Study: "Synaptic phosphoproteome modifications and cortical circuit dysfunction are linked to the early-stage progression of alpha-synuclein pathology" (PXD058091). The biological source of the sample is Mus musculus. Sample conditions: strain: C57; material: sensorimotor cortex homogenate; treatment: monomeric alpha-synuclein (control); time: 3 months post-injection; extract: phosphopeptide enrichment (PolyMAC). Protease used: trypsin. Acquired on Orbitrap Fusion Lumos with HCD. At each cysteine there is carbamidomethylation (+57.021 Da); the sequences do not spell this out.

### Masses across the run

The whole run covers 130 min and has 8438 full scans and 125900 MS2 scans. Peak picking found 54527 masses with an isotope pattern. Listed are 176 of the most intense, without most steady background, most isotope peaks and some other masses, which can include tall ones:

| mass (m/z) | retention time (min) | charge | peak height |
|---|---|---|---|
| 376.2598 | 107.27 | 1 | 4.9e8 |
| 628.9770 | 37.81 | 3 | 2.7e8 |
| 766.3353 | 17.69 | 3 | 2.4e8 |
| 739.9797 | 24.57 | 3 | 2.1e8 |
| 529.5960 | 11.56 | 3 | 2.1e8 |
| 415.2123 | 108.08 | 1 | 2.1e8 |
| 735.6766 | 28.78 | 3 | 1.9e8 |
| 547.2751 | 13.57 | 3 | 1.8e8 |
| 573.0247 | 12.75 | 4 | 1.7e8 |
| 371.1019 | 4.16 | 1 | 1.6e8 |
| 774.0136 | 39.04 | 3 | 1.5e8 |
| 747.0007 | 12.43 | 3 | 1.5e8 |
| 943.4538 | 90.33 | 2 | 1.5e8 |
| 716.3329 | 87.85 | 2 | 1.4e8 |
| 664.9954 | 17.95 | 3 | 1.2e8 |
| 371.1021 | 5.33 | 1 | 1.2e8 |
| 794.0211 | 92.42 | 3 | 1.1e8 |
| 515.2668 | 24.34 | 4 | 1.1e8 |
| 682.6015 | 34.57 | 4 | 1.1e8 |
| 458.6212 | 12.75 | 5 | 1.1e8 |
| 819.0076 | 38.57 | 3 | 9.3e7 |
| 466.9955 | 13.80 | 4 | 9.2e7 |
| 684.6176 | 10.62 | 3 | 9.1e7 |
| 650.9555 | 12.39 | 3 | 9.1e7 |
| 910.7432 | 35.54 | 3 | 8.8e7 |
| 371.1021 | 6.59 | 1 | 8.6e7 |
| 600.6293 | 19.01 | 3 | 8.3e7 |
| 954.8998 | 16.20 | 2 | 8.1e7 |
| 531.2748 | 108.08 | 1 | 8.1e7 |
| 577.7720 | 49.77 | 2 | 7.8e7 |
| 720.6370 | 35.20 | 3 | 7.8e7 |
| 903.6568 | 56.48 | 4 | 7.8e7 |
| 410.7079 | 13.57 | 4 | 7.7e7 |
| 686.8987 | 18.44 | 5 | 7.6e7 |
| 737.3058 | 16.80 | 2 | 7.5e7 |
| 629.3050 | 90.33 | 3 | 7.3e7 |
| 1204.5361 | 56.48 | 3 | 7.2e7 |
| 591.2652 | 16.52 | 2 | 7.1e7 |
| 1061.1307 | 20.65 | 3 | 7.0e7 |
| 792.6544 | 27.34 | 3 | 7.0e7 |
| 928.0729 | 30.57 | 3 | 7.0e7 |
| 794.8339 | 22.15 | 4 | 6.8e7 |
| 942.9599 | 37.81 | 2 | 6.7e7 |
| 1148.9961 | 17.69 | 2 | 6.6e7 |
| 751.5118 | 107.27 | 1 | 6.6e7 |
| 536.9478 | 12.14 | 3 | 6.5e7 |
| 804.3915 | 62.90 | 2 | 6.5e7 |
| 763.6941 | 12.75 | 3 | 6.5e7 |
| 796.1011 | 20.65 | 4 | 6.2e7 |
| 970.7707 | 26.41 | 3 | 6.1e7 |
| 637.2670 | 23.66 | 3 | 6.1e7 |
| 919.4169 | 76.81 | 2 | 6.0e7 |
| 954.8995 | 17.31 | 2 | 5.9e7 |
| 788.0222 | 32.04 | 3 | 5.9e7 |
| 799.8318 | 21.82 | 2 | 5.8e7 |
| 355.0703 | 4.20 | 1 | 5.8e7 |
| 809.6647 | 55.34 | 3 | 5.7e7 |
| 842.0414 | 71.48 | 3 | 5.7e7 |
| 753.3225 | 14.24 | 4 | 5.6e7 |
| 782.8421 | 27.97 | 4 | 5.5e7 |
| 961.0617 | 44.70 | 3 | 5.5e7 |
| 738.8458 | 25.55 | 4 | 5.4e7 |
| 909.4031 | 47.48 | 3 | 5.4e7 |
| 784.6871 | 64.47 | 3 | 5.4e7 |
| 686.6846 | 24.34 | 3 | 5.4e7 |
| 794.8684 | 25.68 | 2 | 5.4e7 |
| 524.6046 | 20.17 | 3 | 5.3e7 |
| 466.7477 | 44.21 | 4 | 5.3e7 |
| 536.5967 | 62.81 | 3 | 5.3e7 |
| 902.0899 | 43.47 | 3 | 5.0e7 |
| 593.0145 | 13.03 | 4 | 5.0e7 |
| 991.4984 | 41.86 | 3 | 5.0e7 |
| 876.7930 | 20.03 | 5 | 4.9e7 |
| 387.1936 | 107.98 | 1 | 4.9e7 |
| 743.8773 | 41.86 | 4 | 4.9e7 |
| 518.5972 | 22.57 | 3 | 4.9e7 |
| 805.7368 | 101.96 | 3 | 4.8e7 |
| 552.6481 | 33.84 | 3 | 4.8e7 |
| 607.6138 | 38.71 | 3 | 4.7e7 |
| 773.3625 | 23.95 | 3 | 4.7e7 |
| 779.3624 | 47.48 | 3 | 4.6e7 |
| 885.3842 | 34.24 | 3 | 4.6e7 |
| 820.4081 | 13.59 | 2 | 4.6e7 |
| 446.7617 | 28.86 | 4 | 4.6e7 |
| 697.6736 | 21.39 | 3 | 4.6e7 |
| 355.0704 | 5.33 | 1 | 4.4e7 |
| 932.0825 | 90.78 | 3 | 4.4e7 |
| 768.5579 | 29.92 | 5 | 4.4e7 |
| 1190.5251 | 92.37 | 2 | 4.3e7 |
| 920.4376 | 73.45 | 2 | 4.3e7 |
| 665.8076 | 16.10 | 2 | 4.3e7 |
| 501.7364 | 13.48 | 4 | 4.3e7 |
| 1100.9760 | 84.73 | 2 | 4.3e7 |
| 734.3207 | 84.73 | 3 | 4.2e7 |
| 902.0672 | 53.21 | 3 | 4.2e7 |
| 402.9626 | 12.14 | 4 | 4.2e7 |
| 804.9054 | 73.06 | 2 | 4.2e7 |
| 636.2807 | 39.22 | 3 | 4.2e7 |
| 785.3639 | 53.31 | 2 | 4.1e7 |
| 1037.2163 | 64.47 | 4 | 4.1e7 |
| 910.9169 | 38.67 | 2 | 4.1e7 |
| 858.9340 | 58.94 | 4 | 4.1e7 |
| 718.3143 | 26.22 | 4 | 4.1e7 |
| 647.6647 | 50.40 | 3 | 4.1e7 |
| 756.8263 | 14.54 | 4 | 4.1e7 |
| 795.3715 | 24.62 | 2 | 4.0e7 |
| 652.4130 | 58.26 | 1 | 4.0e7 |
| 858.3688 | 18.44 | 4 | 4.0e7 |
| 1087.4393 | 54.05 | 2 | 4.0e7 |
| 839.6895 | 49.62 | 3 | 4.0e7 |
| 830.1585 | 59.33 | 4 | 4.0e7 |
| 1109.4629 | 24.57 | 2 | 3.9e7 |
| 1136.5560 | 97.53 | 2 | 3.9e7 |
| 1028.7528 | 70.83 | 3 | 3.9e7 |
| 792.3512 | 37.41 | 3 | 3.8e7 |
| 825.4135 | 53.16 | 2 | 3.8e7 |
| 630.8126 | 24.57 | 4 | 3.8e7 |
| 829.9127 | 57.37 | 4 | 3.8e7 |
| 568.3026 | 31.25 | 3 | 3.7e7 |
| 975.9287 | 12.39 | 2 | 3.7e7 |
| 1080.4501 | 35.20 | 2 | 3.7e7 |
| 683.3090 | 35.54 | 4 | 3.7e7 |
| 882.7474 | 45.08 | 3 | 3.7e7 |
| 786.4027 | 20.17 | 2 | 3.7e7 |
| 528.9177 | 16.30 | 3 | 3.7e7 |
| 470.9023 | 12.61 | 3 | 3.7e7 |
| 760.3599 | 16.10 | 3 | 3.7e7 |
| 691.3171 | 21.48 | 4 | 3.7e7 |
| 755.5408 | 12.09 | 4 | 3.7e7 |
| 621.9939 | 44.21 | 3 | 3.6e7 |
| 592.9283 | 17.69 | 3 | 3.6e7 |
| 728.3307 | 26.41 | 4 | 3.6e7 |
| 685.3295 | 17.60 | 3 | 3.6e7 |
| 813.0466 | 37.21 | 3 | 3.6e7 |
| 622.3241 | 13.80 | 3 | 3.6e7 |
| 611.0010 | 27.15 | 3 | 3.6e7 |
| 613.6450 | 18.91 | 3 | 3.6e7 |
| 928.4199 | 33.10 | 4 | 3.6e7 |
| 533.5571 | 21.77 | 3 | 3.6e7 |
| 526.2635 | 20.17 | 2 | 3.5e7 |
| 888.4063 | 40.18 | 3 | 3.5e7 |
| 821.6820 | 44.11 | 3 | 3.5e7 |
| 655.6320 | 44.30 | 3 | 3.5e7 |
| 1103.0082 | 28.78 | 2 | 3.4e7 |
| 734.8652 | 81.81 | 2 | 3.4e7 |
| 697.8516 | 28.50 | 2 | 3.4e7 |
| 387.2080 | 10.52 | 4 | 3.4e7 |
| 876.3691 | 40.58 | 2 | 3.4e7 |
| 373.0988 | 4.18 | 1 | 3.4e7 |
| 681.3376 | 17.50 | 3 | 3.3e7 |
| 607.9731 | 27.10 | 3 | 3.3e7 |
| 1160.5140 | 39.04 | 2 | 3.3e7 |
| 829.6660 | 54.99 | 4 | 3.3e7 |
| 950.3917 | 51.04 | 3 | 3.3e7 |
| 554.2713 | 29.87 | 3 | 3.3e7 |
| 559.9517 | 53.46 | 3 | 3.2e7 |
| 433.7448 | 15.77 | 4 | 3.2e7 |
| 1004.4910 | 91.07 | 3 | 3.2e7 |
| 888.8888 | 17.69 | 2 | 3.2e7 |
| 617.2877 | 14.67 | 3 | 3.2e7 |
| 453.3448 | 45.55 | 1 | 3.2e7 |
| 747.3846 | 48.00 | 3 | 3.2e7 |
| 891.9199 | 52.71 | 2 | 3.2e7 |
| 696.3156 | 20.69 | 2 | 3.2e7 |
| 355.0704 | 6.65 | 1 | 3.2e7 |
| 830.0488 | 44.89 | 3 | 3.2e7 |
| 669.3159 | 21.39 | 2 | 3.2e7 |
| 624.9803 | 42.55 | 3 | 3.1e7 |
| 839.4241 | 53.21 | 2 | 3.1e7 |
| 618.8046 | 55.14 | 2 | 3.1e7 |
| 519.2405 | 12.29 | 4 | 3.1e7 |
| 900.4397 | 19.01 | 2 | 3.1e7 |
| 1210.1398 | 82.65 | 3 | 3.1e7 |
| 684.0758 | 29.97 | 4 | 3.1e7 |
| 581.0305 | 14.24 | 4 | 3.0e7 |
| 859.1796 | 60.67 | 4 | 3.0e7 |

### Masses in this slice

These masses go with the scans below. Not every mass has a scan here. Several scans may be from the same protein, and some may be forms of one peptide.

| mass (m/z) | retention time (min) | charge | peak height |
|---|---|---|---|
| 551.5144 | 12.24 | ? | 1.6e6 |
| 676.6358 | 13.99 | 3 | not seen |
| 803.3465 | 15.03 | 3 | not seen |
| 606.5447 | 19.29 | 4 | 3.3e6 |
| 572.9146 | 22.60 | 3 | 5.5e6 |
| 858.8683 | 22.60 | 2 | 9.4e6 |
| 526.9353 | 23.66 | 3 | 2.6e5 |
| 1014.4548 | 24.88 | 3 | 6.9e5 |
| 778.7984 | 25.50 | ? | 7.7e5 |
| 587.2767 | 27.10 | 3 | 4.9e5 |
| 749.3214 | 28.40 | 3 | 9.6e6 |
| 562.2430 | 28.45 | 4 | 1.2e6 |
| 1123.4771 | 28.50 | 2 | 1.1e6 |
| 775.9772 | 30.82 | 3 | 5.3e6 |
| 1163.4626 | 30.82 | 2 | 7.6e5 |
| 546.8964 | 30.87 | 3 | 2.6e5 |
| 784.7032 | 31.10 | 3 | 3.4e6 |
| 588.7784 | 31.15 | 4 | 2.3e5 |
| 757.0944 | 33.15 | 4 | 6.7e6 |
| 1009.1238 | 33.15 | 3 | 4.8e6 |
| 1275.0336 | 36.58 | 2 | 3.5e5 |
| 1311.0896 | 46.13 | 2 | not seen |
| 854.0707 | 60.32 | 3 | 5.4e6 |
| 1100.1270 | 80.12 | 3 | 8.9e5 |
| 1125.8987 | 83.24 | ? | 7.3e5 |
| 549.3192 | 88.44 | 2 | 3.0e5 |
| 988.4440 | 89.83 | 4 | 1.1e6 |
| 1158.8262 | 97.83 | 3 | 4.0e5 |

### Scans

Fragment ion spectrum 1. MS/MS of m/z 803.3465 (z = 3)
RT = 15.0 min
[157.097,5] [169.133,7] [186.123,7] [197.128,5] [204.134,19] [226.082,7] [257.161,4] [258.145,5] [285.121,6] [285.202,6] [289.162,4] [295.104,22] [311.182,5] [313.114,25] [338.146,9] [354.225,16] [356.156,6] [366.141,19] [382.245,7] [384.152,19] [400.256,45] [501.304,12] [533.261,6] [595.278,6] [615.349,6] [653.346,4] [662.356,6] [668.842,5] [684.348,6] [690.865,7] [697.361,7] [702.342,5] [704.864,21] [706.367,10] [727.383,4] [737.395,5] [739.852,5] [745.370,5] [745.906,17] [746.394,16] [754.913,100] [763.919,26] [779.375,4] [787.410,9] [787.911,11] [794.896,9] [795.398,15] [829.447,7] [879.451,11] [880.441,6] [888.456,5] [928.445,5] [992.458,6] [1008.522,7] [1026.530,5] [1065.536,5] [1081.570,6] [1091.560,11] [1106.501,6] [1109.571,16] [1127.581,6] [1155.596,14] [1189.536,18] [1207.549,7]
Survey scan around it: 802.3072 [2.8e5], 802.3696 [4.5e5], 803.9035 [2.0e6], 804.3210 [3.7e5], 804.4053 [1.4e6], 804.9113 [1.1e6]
Top hit: unassigned

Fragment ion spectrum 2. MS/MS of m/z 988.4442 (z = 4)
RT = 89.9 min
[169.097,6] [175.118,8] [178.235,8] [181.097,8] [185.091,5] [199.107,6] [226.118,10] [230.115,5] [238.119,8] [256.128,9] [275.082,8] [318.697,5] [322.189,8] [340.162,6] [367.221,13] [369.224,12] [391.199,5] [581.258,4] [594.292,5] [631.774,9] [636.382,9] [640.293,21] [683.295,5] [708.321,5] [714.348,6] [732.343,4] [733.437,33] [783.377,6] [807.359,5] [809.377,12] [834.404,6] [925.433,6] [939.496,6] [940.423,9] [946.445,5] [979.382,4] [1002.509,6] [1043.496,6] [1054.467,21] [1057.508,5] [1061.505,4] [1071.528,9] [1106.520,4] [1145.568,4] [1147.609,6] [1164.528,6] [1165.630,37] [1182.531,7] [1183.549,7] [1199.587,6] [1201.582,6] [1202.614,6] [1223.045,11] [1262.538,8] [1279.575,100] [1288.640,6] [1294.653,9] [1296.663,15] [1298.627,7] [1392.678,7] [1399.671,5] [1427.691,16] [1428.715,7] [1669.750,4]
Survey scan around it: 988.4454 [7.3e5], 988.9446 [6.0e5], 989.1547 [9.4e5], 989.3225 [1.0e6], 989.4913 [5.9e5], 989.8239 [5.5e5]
Top hit: NCPS[Phospho]PMQTGAATDDSKTNLIVNYLPQNMTQEEFR
Conf.: low, 60%
Alternative assignments: NCPSPMQTGAATDDS[Phospho]KTNLIVNYLPQNMTQEEFR - very low, 10%; NCPSPMQT[Phospho]GAATDDSKTNLIVNYLPQNMTQEEFR - very low, 5%; NCPSPMQTGAAT[Phospho]DDSKTNLIVNYLPQNMTQEEFR - very low, 5%; another sequence or form - very low, 20%
Identified fragments for the first candidate: y1 = 175.118; y2 = 322.189; y3^2 = 226.118; y5 = 708.321; y6 = 809.377; y7 = 940.423; y8 = 1054.467; y9 = 1182.531; y10 = 1279.575; y10^2 = 640.293; y11 = 1392.678; y13 = 1669.750; b2 = 275.082; y9-H2O = 1164.528; y10-NH3 = 1262.538; y10-NH3^2 = 631.774; internal-TGA = 230.115; internal-PQN = 340.162; internal-NYL = 391.199

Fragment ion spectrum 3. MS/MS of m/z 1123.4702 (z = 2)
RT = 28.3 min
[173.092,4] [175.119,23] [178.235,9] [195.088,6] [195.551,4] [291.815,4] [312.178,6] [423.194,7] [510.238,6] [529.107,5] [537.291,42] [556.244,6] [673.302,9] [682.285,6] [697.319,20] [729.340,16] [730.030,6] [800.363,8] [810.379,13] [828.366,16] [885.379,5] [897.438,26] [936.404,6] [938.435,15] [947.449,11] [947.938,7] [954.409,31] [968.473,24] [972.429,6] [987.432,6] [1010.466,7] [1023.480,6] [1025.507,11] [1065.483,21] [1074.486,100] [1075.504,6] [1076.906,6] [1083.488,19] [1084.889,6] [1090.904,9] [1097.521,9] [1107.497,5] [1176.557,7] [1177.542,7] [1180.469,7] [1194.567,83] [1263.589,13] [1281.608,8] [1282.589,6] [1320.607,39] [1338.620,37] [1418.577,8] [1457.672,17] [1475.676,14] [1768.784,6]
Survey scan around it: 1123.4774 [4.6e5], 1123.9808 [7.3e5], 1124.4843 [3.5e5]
Top hit: AGGSPASYHGS[Phospho]PEASLCPQHR
Conf.: fairly high, 90%
Identified fragments: y1 = 175.119; y2 = 312.178; y4 = 537.291; y5 = 697.319; y7 = 897.438; y8 = 968.473; y9 = 1097.521; y10 = 1194.567; y12 = 1418.577; y17^2 = 987.432; b9 = 828.366; b10 = 885.379; y10-H2O = 1176.557; y10-NH3 = 1177.542; y11-H3PO4 = 1263.589; y12-H3PO4 = 1320.607; y13-H3PO4 = 1457.672; y13-H3PO4^2 = 729.340; y17-H3PO4^2 = 938.435; y19-H3PO4^2 = 1010.466; b6-H2O = 423.194; b7-H2O = 510.238; b8-H2O = 673.302; b11-H3PO4 = 954.409; a9 = 800.363; prec-H3PO4^2 = 1074.486; internal-HG = 195.088

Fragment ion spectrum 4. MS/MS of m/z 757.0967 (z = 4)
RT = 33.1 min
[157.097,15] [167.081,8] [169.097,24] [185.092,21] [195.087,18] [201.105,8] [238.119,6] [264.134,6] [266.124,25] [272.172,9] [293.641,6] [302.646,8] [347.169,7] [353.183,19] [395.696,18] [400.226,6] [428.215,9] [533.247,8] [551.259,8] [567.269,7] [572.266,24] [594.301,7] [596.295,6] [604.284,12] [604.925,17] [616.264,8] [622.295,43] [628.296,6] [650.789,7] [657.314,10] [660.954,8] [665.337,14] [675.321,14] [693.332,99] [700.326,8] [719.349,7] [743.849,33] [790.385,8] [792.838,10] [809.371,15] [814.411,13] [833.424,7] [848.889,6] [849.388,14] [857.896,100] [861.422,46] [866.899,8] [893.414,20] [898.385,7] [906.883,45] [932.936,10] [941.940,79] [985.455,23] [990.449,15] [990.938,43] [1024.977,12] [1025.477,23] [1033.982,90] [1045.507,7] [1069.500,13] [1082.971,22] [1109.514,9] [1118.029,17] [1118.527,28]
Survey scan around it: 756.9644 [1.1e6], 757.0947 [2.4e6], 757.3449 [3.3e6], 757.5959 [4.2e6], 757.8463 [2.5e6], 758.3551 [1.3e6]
Top hit: GHAPSTAAPAPSPAPMSSS[Phospho]VQSDEERQPR
Conf.: very low, 35%
Alternative assignments: GHAPSTAAPAPSPAPMSS[Phospho]SVQSDEERQPR - very low, 35%; GHAPSTAAPAPSPAPMSSSVQS[Phospho]DEERQPR - very low, 20%; GHAPSTAAPAPSPAPMS[Phospho]SSVQSDEERQPR - very low, 10%
Identified fragments for the first candidate: y2 = 272.172; y6 = 814.411; y13^2 = 792.838; y15^2 = 906.883; y15^3 = 604.925; y17^2 = 990.938; y17^3 = 660.954; y19^2 = 1082.971; b2 = 195.087; b3 = 266.124; b6 = 551.259; b7 = 622.295; b8 = 693.332; b8^2 = 347.169; b9 = 790.385; b9^2 = 395.696; b10 = 861.422; b12 = 1045.507; y12-H3PO4^2 = 700.326; y13-H3PO4^2 = 743.849; y14-H3PO4^2 = 809.371; y15-H3PO4^2 = 857.896; y16-H3PO4^2 = 893.414; y17-H3PO4^2 = 941.940; y18-H3PO4^2 = 985.455; y19-H3PO4^2 = 1033.982; y20-H3PO4^2 = 1069.500; y21-H3PO4^2 = 1118.029; b6-H2O = 533.247; b7-H2O = 604.284; b7-H2O^2 = 302.646; b8-H2O = 675.321; a7 = 594.301; a8 = 665.337; a10 = 833.424; internal-PS-CO = 157.097; internal-PS-H2O = 167.081; internal-AP = 169.097; internal-PS = 185.092; internal-PAPS = 353.183; internal-PSTAA = 428.215; y21-H3PO4^2 13C = 1118.527

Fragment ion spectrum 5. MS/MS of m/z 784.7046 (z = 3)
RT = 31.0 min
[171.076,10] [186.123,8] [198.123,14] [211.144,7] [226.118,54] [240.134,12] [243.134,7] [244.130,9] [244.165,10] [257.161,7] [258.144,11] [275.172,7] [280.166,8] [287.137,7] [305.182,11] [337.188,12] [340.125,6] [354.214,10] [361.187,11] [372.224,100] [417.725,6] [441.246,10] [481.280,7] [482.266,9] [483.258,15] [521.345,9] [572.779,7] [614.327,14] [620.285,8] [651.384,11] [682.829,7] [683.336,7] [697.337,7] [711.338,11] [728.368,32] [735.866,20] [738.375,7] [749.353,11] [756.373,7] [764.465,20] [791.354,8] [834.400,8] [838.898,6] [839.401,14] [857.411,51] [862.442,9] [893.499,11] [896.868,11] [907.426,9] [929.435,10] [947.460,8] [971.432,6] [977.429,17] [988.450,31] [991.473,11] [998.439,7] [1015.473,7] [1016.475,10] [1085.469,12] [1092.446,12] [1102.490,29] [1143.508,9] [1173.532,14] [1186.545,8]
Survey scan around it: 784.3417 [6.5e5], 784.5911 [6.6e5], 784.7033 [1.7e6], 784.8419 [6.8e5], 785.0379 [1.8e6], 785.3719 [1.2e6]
Top hit: DKKS[Phospho]PLIESTANMENNQPQK
Conf.: high, 99%
Identified fragments: y2 = 275.172; y5 = 614.327; y6 = 728.368; y7 = 857.411; y8 = 988.450; y9 = 1102.490; y10 = 1173.532; b2 = 244.130; b3 = 372.224; b6 = 749.353; b7 = 862.442; b12^2 = 682.829; y2-H2O = 257.161; y2-NH3 = 258.144; y4-NH3 = 483.258; y6-NH3 = 711.338; y7-H2O = 839.401; y8-NH3 = 971.432; y9-NH3 = 1085.469; b2-H2O = 226.118; b3-H2O = 354.214; b4-H3PO4 = 441.246; b6-H3PO4 = 651.384; b7-H3PO4 = 764.465; b8-H3PO4 = 893.499; internal-PL = 211.144; internal-IE = 243.134; internal-TAN = 287.137; b12^2 13C = 683.336

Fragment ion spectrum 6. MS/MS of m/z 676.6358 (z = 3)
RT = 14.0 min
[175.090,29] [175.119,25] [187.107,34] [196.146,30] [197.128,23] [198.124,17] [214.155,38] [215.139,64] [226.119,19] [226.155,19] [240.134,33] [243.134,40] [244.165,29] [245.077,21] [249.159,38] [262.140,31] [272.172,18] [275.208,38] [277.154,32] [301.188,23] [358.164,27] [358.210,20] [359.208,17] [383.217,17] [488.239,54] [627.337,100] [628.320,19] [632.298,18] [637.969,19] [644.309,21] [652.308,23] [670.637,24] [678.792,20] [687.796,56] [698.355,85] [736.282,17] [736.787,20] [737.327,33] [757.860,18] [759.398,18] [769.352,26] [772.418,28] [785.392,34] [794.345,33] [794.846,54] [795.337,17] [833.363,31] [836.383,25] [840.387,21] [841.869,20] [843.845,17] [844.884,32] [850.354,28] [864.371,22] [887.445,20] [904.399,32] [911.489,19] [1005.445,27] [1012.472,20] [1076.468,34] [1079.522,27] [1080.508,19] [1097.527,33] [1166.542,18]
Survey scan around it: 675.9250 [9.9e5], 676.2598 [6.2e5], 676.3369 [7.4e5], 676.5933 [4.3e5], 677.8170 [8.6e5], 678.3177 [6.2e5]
Top hit: QLSSPNHS[Phospho]PSQSPNQSPR
Conf.: fairly high, 90%
Alternative assignments: QLSSPNHSPS[Phospho]QSPNQSPR - very low, 5%
Identified fragments for the first candidate: y1 = 175.119; y2 = 272.172; y3 = 359.208; y6 = 698.355; y7 = 785.392; y10 = 1097.527; y15^2 = 850.354; y10-H2O = 1079.522; y10-NH3 = 1080.508; y11-H3PO4 = 1166.542; y12-H3PO4^2 = 652.308; y14-H3PO4^2 = 757.860; y16-H3PO4^2 = 844.884; a2 = 214.155; a3 = 301.188; prec-H2O^3 = 670.637

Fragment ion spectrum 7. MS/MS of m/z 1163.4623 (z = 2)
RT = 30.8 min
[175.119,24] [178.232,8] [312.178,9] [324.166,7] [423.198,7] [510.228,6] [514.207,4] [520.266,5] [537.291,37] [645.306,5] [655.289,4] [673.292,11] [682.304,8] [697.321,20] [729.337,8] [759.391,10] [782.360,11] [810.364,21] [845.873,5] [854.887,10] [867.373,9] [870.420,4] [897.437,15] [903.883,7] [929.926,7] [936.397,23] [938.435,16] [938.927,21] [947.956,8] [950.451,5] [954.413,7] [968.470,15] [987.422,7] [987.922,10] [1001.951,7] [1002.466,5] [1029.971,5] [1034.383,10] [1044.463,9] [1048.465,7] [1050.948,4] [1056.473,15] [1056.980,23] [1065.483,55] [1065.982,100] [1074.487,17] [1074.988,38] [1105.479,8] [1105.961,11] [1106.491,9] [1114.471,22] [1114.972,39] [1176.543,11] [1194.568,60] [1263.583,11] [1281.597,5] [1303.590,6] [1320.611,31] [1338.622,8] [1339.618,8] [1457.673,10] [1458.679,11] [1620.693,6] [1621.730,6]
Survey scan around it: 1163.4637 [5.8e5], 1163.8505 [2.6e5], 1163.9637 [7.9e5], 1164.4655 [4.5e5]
Compared with scan 3, this peptide measures about 79.98 Da heavier. Shared peaks include scan 3's y1, y2, y4, y5, y7, y8, y10 and y17^2.
Top hit: AGGS[Phospho]PASYHGS[Phospho]PEASLCPQHR
Conf.: high, 99%
Identified fragments: y1 = 175.119; y2 = 312.178; y4 = 537.291; y5 = 697.321; y7 = 897.437; y8 = 968.470; y10 = 1194.568; y17^2 = 987.422; y4-NH3 = 520.266; y11-H3PO4 = 1263.583; y12-H3PO4 = 1320.611; y13-H3PO4 = 1457.673; y13-H3PO4^2 = 729.337; y17-H3PO4^2 = 938.435; b6-H3PO4 = 423.198; b7-H3PO4 = 510.228; b8-H3PO4 = 673.292; b10-H3PO4 = 867.373; b11-H3PO4 = 1034.383; prec-H3PO4^2 = 1114.471; y17^2 13C = 987.922; prec-H3PO4^2 13C = 1114.972; y13-H3PO4 13C = 1458.679

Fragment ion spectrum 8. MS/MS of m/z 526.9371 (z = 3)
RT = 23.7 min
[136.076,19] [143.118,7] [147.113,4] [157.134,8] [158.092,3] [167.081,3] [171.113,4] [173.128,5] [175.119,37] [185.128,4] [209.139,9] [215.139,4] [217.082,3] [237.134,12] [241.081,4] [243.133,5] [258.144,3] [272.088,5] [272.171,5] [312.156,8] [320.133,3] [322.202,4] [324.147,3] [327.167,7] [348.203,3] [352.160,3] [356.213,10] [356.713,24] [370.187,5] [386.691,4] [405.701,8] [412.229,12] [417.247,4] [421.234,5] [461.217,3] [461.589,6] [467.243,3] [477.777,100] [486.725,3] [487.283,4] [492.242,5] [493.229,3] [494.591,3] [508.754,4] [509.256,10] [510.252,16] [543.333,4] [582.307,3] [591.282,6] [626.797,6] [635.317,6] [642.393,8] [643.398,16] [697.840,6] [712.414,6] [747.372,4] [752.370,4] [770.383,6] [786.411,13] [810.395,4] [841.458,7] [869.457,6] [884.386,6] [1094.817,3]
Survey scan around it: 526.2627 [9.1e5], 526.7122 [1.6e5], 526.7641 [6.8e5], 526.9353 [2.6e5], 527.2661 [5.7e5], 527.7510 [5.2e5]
Top hit: ALAAAGYDVEKNNSR
Conf.: fairly high, 90%
Identified fragments: y1 = 175.119; y6 = 747.372; y10^2 = 591.282; y11^2 = 626.797; y13^2 = 697.840; b2 = 185.128; y1-NH3 = 158.092; a2 = 157.134; immonium Y = 136.076

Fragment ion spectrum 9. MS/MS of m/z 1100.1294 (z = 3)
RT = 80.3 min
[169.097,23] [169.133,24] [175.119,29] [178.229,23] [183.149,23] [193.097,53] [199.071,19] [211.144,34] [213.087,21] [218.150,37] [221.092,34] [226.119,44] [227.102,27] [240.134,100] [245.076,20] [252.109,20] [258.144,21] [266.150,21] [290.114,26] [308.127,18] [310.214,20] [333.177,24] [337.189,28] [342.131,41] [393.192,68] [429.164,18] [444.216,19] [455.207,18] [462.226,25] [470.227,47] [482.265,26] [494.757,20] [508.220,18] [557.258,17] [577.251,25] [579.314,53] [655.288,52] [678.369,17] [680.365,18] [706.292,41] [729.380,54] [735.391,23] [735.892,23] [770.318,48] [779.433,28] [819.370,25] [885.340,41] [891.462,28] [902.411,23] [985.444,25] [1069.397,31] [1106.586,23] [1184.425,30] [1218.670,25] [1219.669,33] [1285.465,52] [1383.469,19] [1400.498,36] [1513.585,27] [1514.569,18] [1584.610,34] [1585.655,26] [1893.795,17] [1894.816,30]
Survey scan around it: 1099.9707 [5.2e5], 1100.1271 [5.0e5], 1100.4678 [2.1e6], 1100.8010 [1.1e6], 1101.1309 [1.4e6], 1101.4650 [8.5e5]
Top hit: GYSSLDQSPDEKPLVALDTDS[Phospho]DDDFDMSR
Conf.: high, 98%
Identified fragments: y1 = 175.119; y3 = 393.192; y4 = 508.220; y5 = 655.288; y6 = 770.318; y7 = 885.340; b2 = 221.092; b3 = 308.127; y9-H3PO4 = 1069.397; y10-H3PO4 = 1184.425; y11-H3PO4 = 1285.465; y12-H3PO4 = 1400.498; y13-H3PO4 = 1513.585; y14-H3PO4 = 1584.610; b3-H2O = 290.114; a2 = 193.097; internal-PLV = 310.214; internal-PDE = 342.131; internal-SPDE = 429.164; internal-PDEK = 470.227; internal-PDEKPL = 680.365

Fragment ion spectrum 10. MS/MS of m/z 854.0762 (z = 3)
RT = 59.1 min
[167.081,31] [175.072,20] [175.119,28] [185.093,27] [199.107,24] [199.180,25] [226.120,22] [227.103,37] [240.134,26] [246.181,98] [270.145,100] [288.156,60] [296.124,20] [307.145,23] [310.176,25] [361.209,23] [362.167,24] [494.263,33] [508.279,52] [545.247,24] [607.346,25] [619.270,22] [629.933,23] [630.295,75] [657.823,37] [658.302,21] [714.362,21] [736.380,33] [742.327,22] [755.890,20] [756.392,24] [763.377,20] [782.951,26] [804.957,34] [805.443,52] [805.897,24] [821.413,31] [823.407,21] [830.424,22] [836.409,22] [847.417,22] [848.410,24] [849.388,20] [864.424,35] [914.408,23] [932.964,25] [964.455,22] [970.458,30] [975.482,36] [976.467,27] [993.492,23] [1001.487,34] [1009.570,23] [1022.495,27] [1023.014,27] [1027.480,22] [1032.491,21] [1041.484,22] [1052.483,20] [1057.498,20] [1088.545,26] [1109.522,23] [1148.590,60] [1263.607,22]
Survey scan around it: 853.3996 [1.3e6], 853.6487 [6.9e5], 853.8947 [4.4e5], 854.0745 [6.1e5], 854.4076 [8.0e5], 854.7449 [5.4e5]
Top hit: SSILESPKKCS[Phospho]N[Deamidated]GVQQEVFDVK
Conf.: low, 40%
Alternative assignments: SSILESPKKCS[Phospho]NGVQQ[Deamidated]EVFDVK - very low, 30%; SSILESPKKCS[Phospho]NGVQ[Deamidated]QEVFDVK - very low, 10%; SSILES[Phospho]PKKCSNGVQQEVFDVK with an M+1 precursor - very low, 5%
Identified fragments for the first candidate: y2 = 246.181; y3 = 361.209; y4 = 508.279; y5 = 607.346; y6 = 736.380; y10 = 1148.590; y11 = 1263.607; b2 = 175.072; b3 = 288.156; b7 = 714.362; y7-NH3 = 847.417; y8-NH3 = 975.482; b3-H2O = 270.145; b12-H3PO4^2 = 657.823; prec-H3PO4^3 = 821.413; prec-NH3^3 = 848.410

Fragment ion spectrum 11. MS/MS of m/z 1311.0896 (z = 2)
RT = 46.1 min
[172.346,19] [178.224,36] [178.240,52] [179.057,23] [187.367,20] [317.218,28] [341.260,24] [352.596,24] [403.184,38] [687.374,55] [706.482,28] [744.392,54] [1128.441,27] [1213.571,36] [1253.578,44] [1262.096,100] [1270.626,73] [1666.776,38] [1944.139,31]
Top hit: S[Phospho]QSASSIDVSTHAPSEAAAGPGSELGK
Conf.: low, 45%
Alternative assignments: SQS[Phospho]ASSIDVSTHAPSEAAAGPGSELGK - very low, 5%; another sequence or form - low, 50%
Identified fragments for the first candidate: y3 = 317.218; y7 = 687.374; y8 = 744.392; y14 = 1270.626; y18 = 1666.776; b13-H3PO4 = 1253.578; prec-H3PO4^2 = 1262.096; internal-SSID = 403.184

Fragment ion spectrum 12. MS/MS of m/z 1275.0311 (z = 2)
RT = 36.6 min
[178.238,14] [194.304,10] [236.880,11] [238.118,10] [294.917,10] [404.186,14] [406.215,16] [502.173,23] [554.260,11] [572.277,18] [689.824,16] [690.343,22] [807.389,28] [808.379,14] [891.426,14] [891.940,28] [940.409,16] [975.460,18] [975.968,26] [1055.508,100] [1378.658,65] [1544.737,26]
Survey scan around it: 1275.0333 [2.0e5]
Top hit: SSGTAPAPAS[Phospho]PS[Phospho]PPEPGPGGEAESVR
Conf.: low, 60%
Alternative assignments: another sequence or form - low, 40%
Identified fragments: y6 = 690.343; y11 = 1055.508; y14 = 1378.658; y14^2 = 689.824; y16-H3PO4 = 1544.737; y19-H3PO4^2 = 940.409; b7-H2O = 554.260

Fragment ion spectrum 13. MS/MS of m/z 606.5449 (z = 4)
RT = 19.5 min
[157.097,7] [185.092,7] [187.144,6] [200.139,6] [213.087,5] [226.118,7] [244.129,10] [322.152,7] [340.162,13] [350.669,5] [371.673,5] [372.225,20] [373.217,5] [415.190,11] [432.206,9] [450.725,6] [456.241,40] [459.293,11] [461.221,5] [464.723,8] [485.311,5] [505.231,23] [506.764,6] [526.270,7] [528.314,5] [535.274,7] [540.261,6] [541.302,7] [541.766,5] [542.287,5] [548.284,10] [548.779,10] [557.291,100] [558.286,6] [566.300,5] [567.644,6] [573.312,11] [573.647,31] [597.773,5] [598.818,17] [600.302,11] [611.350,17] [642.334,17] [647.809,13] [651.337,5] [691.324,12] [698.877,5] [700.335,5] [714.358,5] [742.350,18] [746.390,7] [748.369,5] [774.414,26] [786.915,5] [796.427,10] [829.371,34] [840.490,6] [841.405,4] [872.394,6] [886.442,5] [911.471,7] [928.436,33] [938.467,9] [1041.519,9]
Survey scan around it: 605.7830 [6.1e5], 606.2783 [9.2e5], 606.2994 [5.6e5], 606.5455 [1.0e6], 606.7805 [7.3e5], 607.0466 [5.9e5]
Top hit: [Gln->pyro-Glu]-QEKIEVMSLGRCQDNTTTTTK
Conf.: fairly high, 90%
Identified fragments: y9^2 = 505.231; b3^2 = 185.092; b7 = 841.405; b8 = 928.436; b8^2 = 464.723; b9 = 1041.519; b14^2 = 829.371; y8-H2O^2 = 432.206; a2 = 213.087

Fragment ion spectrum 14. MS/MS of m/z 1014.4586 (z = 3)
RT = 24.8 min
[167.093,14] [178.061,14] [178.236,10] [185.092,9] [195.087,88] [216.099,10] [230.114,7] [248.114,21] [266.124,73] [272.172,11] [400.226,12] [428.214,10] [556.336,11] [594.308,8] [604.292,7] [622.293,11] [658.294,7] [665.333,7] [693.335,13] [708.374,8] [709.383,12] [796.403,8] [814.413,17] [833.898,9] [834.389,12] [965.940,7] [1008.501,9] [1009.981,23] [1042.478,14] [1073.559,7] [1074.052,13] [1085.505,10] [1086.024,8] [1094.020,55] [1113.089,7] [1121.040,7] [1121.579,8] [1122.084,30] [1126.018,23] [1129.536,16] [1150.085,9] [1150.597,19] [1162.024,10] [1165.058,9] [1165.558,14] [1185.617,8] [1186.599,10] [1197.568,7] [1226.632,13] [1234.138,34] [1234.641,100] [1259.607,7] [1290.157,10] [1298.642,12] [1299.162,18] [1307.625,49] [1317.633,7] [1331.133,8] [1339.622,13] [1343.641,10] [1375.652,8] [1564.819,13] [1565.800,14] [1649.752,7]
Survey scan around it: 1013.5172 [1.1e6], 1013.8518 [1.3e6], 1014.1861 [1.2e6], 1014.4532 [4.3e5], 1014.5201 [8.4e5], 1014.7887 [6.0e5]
Top hit: GHAPSTAAPAPS[Phospho]PAPM[Oxidation]SSSVQSDEERQPR
Conf.: very low, 25%
Alternative assignments: GHAPSTAAPAPSPAPM[Oxidation]SSS[Phospho]VQSDEERQPR - very low, 20%; GHAPSTAAPAPSPAPM[Oxidation]S[Phospho]SSVQSDEERQPR - very low, 15%; GHAPSTAAPAPSPAPM[Oxidation]SS[Phospho]SVQSDEERQPR - very low, 15%; another sequence or form - very low, 25%
Identified fragments for the first candidate: y2 = 272.172; y3 = 400.226; y4 = 556.336; y6 = 814.413; b2 = 195.087; b3 = 266.124; b7 = 622.293; b8 = 693.335; y6-H2O = 796.403; y21-H3PO4^2 = 1126.018; y26-H3PO4^2 = 1339.622; b3-H2O = 248.114; b7-H2O = 604.292; a2 = 167.093; a8 = 665.333; internal-PSTAA = 428.214

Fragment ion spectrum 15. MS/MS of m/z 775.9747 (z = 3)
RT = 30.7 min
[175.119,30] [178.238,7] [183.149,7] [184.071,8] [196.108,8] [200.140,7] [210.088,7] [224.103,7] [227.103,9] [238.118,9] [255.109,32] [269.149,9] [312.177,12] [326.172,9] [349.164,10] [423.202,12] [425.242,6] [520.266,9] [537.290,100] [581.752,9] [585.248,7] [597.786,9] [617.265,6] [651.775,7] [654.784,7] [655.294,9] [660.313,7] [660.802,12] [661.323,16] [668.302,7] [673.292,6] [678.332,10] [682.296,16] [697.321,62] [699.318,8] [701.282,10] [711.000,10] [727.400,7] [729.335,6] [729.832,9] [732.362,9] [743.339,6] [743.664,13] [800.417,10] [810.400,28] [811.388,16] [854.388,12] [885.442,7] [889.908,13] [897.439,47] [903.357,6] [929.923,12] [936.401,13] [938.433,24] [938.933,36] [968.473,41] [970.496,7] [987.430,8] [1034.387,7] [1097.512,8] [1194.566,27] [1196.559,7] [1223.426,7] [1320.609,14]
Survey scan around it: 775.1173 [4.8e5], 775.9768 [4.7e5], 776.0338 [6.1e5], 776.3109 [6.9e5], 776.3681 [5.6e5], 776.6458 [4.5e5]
The same neutral mass as scan 7, in a different charge state and at about the same time. Shared peaks include that scan's y1, y2, y4, y5, y7, y8, y10 and y17^2.
Top hit: AGGS[Phospho]PASYHGS[Phospho]PEASLCPQHR
Conf.: high, 99%
Identified fragments: y1 = 175.119; y2 = 312.177; y4 = 537.290; y4^2 = 269.149; y5 = 697.321; y5^2 = 349.164; y6 = 810.400; y7 = 897.439; y8 = 968.473; y9 = 1097.512; y10 = 1194.566; y10^2 = 597.786; y17^2 = 987.430; y4-NH3 = 520.266; y12-H3PO4 = 1320.609; y12-H3PO4^2 = 660.802; y12-NH3^2 = 701.282; y13-H3PO4^2 = 729.335; y15-H3PO4^2 = 854.388; y16-H3PO4^2 = 889.908; y17-H3PO4^2 = 938.433; b4-H3PO4 = 255.109; b6-H3PO4 = 423.202; b8-H3PO4 = 673.292; internal-PE = 227.103; y13-H3PO4^2 13C = 729.832; y17-H3PO4^2 13C = 938.933

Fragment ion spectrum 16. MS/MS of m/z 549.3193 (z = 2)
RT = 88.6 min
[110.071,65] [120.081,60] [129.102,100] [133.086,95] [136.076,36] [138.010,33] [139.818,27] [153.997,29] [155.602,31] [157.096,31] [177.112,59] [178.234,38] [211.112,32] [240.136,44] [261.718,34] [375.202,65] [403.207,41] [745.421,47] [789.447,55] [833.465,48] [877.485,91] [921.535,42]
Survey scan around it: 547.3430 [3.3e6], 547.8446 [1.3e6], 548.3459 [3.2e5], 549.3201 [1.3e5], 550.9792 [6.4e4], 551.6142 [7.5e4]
Top hit: unassigned

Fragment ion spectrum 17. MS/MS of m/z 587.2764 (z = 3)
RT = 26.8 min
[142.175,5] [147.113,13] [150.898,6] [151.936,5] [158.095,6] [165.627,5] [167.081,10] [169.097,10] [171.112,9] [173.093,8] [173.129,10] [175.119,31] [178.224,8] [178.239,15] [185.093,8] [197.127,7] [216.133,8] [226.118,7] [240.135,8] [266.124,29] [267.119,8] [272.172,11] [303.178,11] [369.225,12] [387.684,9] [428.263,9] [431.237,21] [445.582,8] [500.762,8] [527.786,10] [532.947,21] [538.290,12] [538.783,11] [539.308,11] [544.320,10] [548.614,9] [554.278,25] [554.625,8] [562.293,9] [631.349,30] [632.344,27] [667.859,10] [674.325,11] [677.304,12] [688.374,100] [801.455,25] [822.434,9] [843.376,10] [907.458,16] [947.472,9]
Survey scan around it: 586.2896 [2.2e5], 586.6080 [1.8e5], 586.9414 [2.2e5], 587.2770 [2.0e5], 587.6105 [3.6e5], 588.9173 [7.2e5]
Top hit: KKS[Phospho]PSS[Phospho]PSLGSLQQR
Conf.: medium, 70%
Alternative assignments: KKSPS[Phospho]S[Phospho]PSLGSLQQR - very low, 20%
Identified fragments for the first candidate: y1 = 175.119; y2 = 303.178; y3 = 431.237; y4 = 544.320; y5 = 631.349; y6 = 688.374; y7 = 801.455; y1-NH3 = 158.095; y10-H3PO4^2 = 527.786; b6-H3PO4 = 677.304; b7-H3PO4^2 = 387.684

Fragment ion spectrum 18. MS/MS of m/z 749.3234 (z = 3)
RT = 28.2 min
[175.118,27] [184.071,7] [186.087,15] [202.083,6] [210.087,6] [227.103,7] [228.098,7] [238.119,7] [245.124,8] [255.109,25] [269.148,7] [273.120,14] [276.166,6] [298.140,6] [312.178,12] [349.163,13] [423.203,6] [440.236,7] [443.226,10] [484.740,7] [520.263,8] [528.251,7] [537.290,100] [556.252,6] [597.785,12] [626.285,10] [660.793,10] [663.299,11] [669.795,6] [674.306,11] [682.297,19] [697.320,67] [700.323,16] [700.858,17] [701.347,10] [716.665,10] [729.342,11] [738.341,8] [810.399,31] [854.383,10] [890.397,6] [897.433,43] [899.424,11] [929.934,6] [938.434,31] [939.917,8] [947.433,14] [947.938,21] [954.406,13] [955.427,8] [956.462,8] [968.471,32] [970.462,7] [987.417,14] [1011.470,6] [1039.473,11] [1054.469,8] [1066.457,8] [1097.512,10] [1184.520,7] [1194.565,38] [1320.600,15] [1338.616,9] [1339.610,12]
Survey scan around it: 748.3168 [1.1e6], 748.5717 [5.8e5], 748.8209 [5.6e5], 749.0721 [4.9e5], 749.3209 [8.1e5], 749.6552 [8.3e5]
The same neutral mass as scan 3, in a different charge state and at about the same time. A modification may sit on another residue here, which would move the fragments between the two sites. The peaks in common include scan 3's y2, y4, y5, y7, y8, y9, y10 and y17^2.
Top hit: AGGSPAS[Phospho]YHGSPEASLCPQHR
Conf.: low, 60%
Alternative assignments: AGGSPASYHGS[Phospho]PEASLCPQHR - low, 40%
Identified fragments for the first candidate: y1 = 175.118; y2 = 312.178; y3 = 440.236; y4 = 537.290; y4^2 = 269.148; y5 = 697.320; y5^2 = 349.163; y6 = 810.399; y7 = 897.433; y8 = 968.471; y8^2 = 484.740; y9 = 1097.512; y10 = 1194.565; y10^2 = 597.785; y12 = 1338.616; y13^2 = 738.341; y17^2 = 987.417; b3 = 186.087; b4 = 273.120; y4-NH3 = 520.263; y12-H2O = 1320.600; y13-H2O^2 = 729.342; y15-H3PO4^2 = 854.383; y17-H3PO4^2 = 938.434; b4-H2O = 255.109; b11-H3PO4 = 954.406; a4 = 245.124; prec-H3PO4^3 = 716.665; internal-GGS-H2O = 184.071; internal-GGS = 202.083; internal-PE = 227.103; internal-PEA = 298.140; y12 13C = 1339.610

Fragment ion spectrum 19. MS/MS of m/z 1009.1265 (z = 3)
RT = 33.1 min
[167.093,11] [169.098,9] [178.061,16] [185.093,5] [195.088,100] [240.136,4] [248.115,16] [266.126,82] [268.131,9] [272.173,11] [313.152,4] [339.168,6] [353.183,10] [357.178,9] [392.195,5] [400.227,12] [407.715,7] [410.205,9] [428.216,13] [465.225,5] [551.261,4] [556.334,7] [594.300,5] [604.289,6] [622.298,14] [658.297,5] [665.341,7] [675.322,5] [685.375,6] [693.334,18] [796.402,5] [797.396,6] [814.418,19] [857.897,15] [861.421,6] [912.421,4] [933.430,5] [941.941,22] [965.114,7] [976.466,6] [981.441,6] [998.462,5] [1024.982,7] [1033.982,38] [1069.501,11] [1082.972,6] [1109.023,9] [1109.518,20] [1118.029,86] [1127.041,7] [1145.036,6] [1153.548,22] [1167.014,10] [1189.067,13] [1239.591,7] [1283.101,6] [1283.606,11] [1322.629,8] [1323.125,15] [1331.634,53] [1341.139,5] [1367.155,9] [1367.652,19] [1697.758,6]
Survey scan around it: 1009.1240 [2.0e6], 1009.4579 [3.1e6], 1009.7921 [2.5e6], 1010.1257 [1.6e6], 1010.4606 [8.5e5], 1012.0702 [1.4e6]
Top hit: GHAPSTAAPAPSPAPMSSSVQS[Phospho]DEERQPR
Conf.: very low, 35%
Alternative assignments: GHAPSTAAPAPSPAPMSSS[Phospho]VQSDEERQPR - very low, 20%; GHAPSTAAPAPSPAPMS[Phospho]SSVQSDEERQPR - very low, 20%; GHAPSTAAPAPSPAPMSS[Phospho]SVQSDEERQPR - very low, 20%
Identified fragments for the first candidate: y2 = 272.173; y3 = 400.227; y4 = 556.334; y5 = 685.375; y6 = 814.418; y6^2 = 407.715; y7^2 = 465.225; y19^2 = 1082.972; y21^2 = 1167.014; b2 = 195.088; b3 = 266.126; b6 = 551.261; b7 = 622.298; b8 = 693.334; b10 = 861.421; y6-H2O = 796.402; y6-NH3 = 797.396; y7-NH3 = 912.421; y8-H3PO4 = 998.462; y15-H3PO4^2 = 857.897; y17-H3PO4^2 = 941.941; y19-H3PO4^2 = 1033.982; y20-H3PO4^2 = 1069.501; y21-H3PO4^2 = 1118.029; y22-H3PO4^2 = 1153.548; y23-H3PO4^2 = 1189.067; y24-H3PO4^2 = 1239.591; y25-H3PO4^2 = 1283.101; y26-H3PO4^2 = 1331.634; y27-H3PO4^2 = 1367.155; b3-H2O = 248.115; b7-H2O = 604.289; b8-H2O = 675.322; a2 = 167.093; a7 = 594.300; a8 = 665.341; prec-H3PO4^3 = 976.466; internal-AP = 169.098; internal-PS = 185.093; internal-AAP = 240.136; internal-PAPS = 353.183; internal-APST = 357.178; internal-PSTAA = 428.216; y25-H3PO4^2 13C = 1283.606; y27-H3PO4^2 13C = 1367.652

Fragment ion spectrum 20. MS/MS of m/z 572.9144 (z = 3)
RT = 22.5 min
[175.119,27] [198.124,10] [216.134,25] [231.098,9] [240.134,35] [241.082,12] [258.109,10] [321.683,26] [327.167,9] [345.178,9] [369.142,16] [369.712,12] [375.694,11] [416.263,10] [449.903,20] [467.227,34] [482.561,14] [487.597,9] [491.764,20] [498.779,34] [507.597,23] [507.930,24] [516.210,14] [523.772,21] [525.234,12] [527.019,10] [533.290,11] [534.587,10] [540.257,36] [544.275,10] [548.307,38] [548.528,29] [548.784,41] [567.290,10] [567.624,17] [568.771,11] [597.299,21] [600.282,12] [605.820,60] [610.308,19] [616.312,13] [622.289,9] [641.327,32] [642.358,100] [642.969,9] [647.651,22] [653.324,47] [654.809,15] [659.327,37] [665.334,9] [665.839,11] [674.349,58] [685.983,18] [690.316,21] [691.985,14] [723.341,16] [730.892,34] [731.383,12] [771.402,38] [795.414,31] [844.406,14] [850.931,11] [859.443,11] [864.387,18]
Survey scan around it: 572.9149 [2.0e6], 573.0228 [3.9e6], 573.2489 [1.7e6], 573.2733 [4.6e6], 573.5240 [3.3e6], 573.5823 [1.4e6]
Top hit: [Acetyl]-S[Phospho]KSES[Phospho]PKEPEQLR
Conf.: high, 98%
Identified fragments: y1 = 175.119; y3 = 416.263; y5 = 642.358; y5^2 = 321.683; y6 = 771.402; y8^2 = 498.779; y11^2 = 690.316; y9-H3PO4^2 = 533.290; y11-H3PO4^2 = 641.327; b2-H3PO4 = 240.134; b3-H3PO4 = 327.167; prec-H3PO4^3 = 540.257; internal-KSE = 345.178

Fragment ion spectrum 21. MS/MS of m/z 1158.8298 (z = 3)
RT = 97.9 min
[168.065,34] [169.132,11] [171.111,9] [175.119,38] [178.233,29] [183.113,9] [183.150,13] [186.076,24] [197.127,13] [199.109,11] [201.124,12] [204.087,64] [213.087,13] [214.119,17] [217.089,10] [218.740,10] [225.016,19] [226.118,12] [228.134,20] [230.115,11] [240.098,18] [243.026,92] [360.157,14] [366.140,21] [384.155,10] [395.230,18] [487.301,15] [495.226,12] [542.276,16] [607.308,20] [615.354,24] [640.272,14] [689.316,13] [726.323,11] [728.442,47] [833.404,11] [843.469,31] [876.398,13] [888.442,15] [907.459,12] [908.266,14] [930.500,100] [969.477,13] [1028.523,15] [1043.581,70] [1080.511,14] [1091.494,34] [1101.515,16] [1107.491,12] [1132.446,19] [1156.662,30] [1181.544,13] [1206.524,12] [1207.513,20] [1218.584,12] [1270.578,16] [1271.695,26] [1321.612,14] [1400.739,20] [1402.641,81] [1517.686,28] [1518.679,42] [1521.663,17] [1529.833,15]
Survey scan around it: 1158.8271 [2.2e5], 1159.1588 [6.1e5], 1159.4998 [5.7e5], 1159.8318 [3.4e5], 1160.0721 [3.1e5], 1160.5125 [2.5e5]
Top hit: none found

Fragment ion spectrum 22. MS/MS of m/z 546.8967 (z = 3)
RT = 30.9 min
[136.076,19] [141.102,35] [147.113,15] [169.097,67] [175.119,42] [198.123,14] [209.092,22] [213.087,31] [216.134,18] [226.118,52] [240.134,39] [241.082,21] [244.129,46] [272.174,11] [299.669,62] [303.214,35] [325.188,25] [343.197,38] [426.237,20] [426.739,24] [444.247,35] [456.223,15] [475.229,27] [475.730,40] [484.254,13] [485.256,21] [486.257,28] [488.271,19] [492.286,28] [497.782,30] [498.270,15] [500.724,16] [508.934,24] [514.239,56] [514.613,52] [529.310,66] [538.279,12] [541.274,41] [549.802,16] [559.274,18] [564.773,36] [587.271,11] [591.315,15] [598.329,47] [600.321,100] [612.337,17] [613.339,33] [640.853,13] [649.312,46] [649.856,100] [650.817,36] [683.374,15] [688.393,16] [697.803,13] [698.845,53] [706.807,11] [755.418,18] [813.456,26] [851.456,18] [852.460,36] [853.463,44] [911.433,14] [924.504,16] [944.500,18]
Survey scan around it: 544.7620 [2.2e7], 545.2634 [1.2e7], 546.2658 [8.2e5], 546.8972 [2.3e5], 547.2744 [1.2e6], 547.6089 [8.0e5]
Top hit: S[Phospho]ET[Phospho]APAAPAAPAPAEK
Conf.: fairly high, 90%
Identified fragments: y1 = 147.113; y4 = 444.247; y6 = 612.337; y7 = 683.374; y9^2 = 426.237; y11-H2O^2 = 488.271; prec-H3PO4^3 = 514.239

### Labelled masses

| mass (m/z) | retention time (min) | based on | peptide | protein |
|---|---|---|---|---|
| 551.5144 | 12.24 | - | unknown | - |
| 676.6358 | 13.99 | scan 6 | QLSSPNHS[Phospho]PSQSPNQSPR (site uncertain) | Fmn2 |
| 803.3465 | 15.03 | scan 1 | unknown | - |
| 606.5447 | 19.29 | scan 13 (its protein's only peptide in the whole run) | [Gln->pyro-Glu]-QEKIEVMSLGRCQDNTTTTTK | Tmeff2 (rests on one peptide) |
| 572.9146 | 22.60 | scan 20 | [Acetyl]-S[Phospho]KSES[Phospho]PKEPEQLR | Hnrnpa1 |
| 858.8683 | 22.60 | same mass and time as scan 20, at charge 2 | [Acetyl]-S[Phospho]KSES[Phospho]PKEPEQLR | Hnrnpa1 |
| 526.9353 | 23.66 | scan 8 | ALAAAGYDVEKNNSR | H1-4 (or a close relative) |
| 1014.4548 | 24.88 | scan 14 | GHAPSTAAPAPS[Phospho]PAPM[Oxidation]SSSVQSDEERQPR (only a guess) | Tmem163, if the peptide is right |
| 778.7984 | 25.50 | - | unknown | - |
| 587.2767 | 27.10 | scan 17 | KKS[Phospho]PSS[Phospho]PSLGSLQQR (site uncertain) | Clip3 |
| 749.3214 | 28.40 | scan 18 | AGGSPAS[Phospho]YHGSPEASLCPQHR (site uncertain) | Epn2 |
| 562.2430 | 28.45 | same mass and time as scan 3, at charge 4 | AGGSPASYHGS[Phospho]PEASLCPQHR | Epn2 |
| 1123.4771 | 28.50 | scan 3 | AGGSPASYHGS[Phospho]PEASLCPQHR | Epn2 |
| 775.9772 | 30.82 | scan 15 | AGGS[Phospho]PASYHGS[Phospho]PEASLCPQHR | Epn2 |
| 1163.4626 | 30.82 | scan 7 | AGGS[Phospho]PASYHGS[Phospho]PEASLCPQHR | Epn2 |
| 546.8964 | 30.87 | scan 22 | S[Phospho]ET[Phospho]APAAPAAPAPAEK | H1-4 |
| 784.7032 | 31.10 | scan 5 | DKKS[Phospho]PLIESTANMENNQPQK | Ppp1r12a |
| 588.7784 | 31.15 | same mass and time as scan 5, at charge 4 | DKKS[Phospho]PLIESTANMENNQPQK | Ppp1r12a |
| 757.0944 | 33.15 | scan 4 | GHAPSTAAPAPSPAPMSSS[Phospho]VQSDEERQPR (site uncertain) | Tmem163 |
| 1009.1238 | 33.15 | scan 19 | GHAPSTAAPAPSPAPMSSSVQS[Phospho]DEERQPR (site uncertain) | Tmem163 |
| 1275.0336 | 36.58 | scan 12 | SSGTAPAPAS[Phospho]PS[Phospho]PPEPGPGGEAESVR (uncertain) | Spast, if the peptide is right |
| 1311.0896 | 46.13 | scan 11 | S[Phospho]QSASSIDVSTHAPSEAAAGPGSELGK (only a guess) | Inpp5f, if the peptide is right |
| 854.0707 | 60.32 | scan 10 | SSILESPKKCS[Phospho]N[Deamidated]GVQQEVFDVK (modification uncertain) | Fmn2 |
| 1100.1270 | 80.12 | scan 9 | GYSSLDQSPDEKPLVALDTDS[Phospho]DDDFDMSR | Fam219a |
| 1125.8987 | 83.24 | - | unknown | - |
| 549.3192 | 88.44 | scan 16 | unknown | - |
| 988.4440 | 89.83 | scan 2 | NCPS[Phospho]PMQTGAATDDSKTNLIVNYLPQNMTQEEFR (uncertain) | Elavl4, if the peptide is right |
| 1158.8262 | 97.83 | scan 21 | unknown | - |

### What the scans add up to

- Scans 6 and 10: 2 peptides of Formin-2 (Fmn2, Q9JL04). These scans cover residues 402-419 and 624-645 of its 1578 residues.
- Scans 8 and 22: 2 peptides of Histone H1.4 (H1-4, P43274). These scans cover residues 2-17 and 65-79 of its 219 residues. 1 of the peptides could also come from a close relative.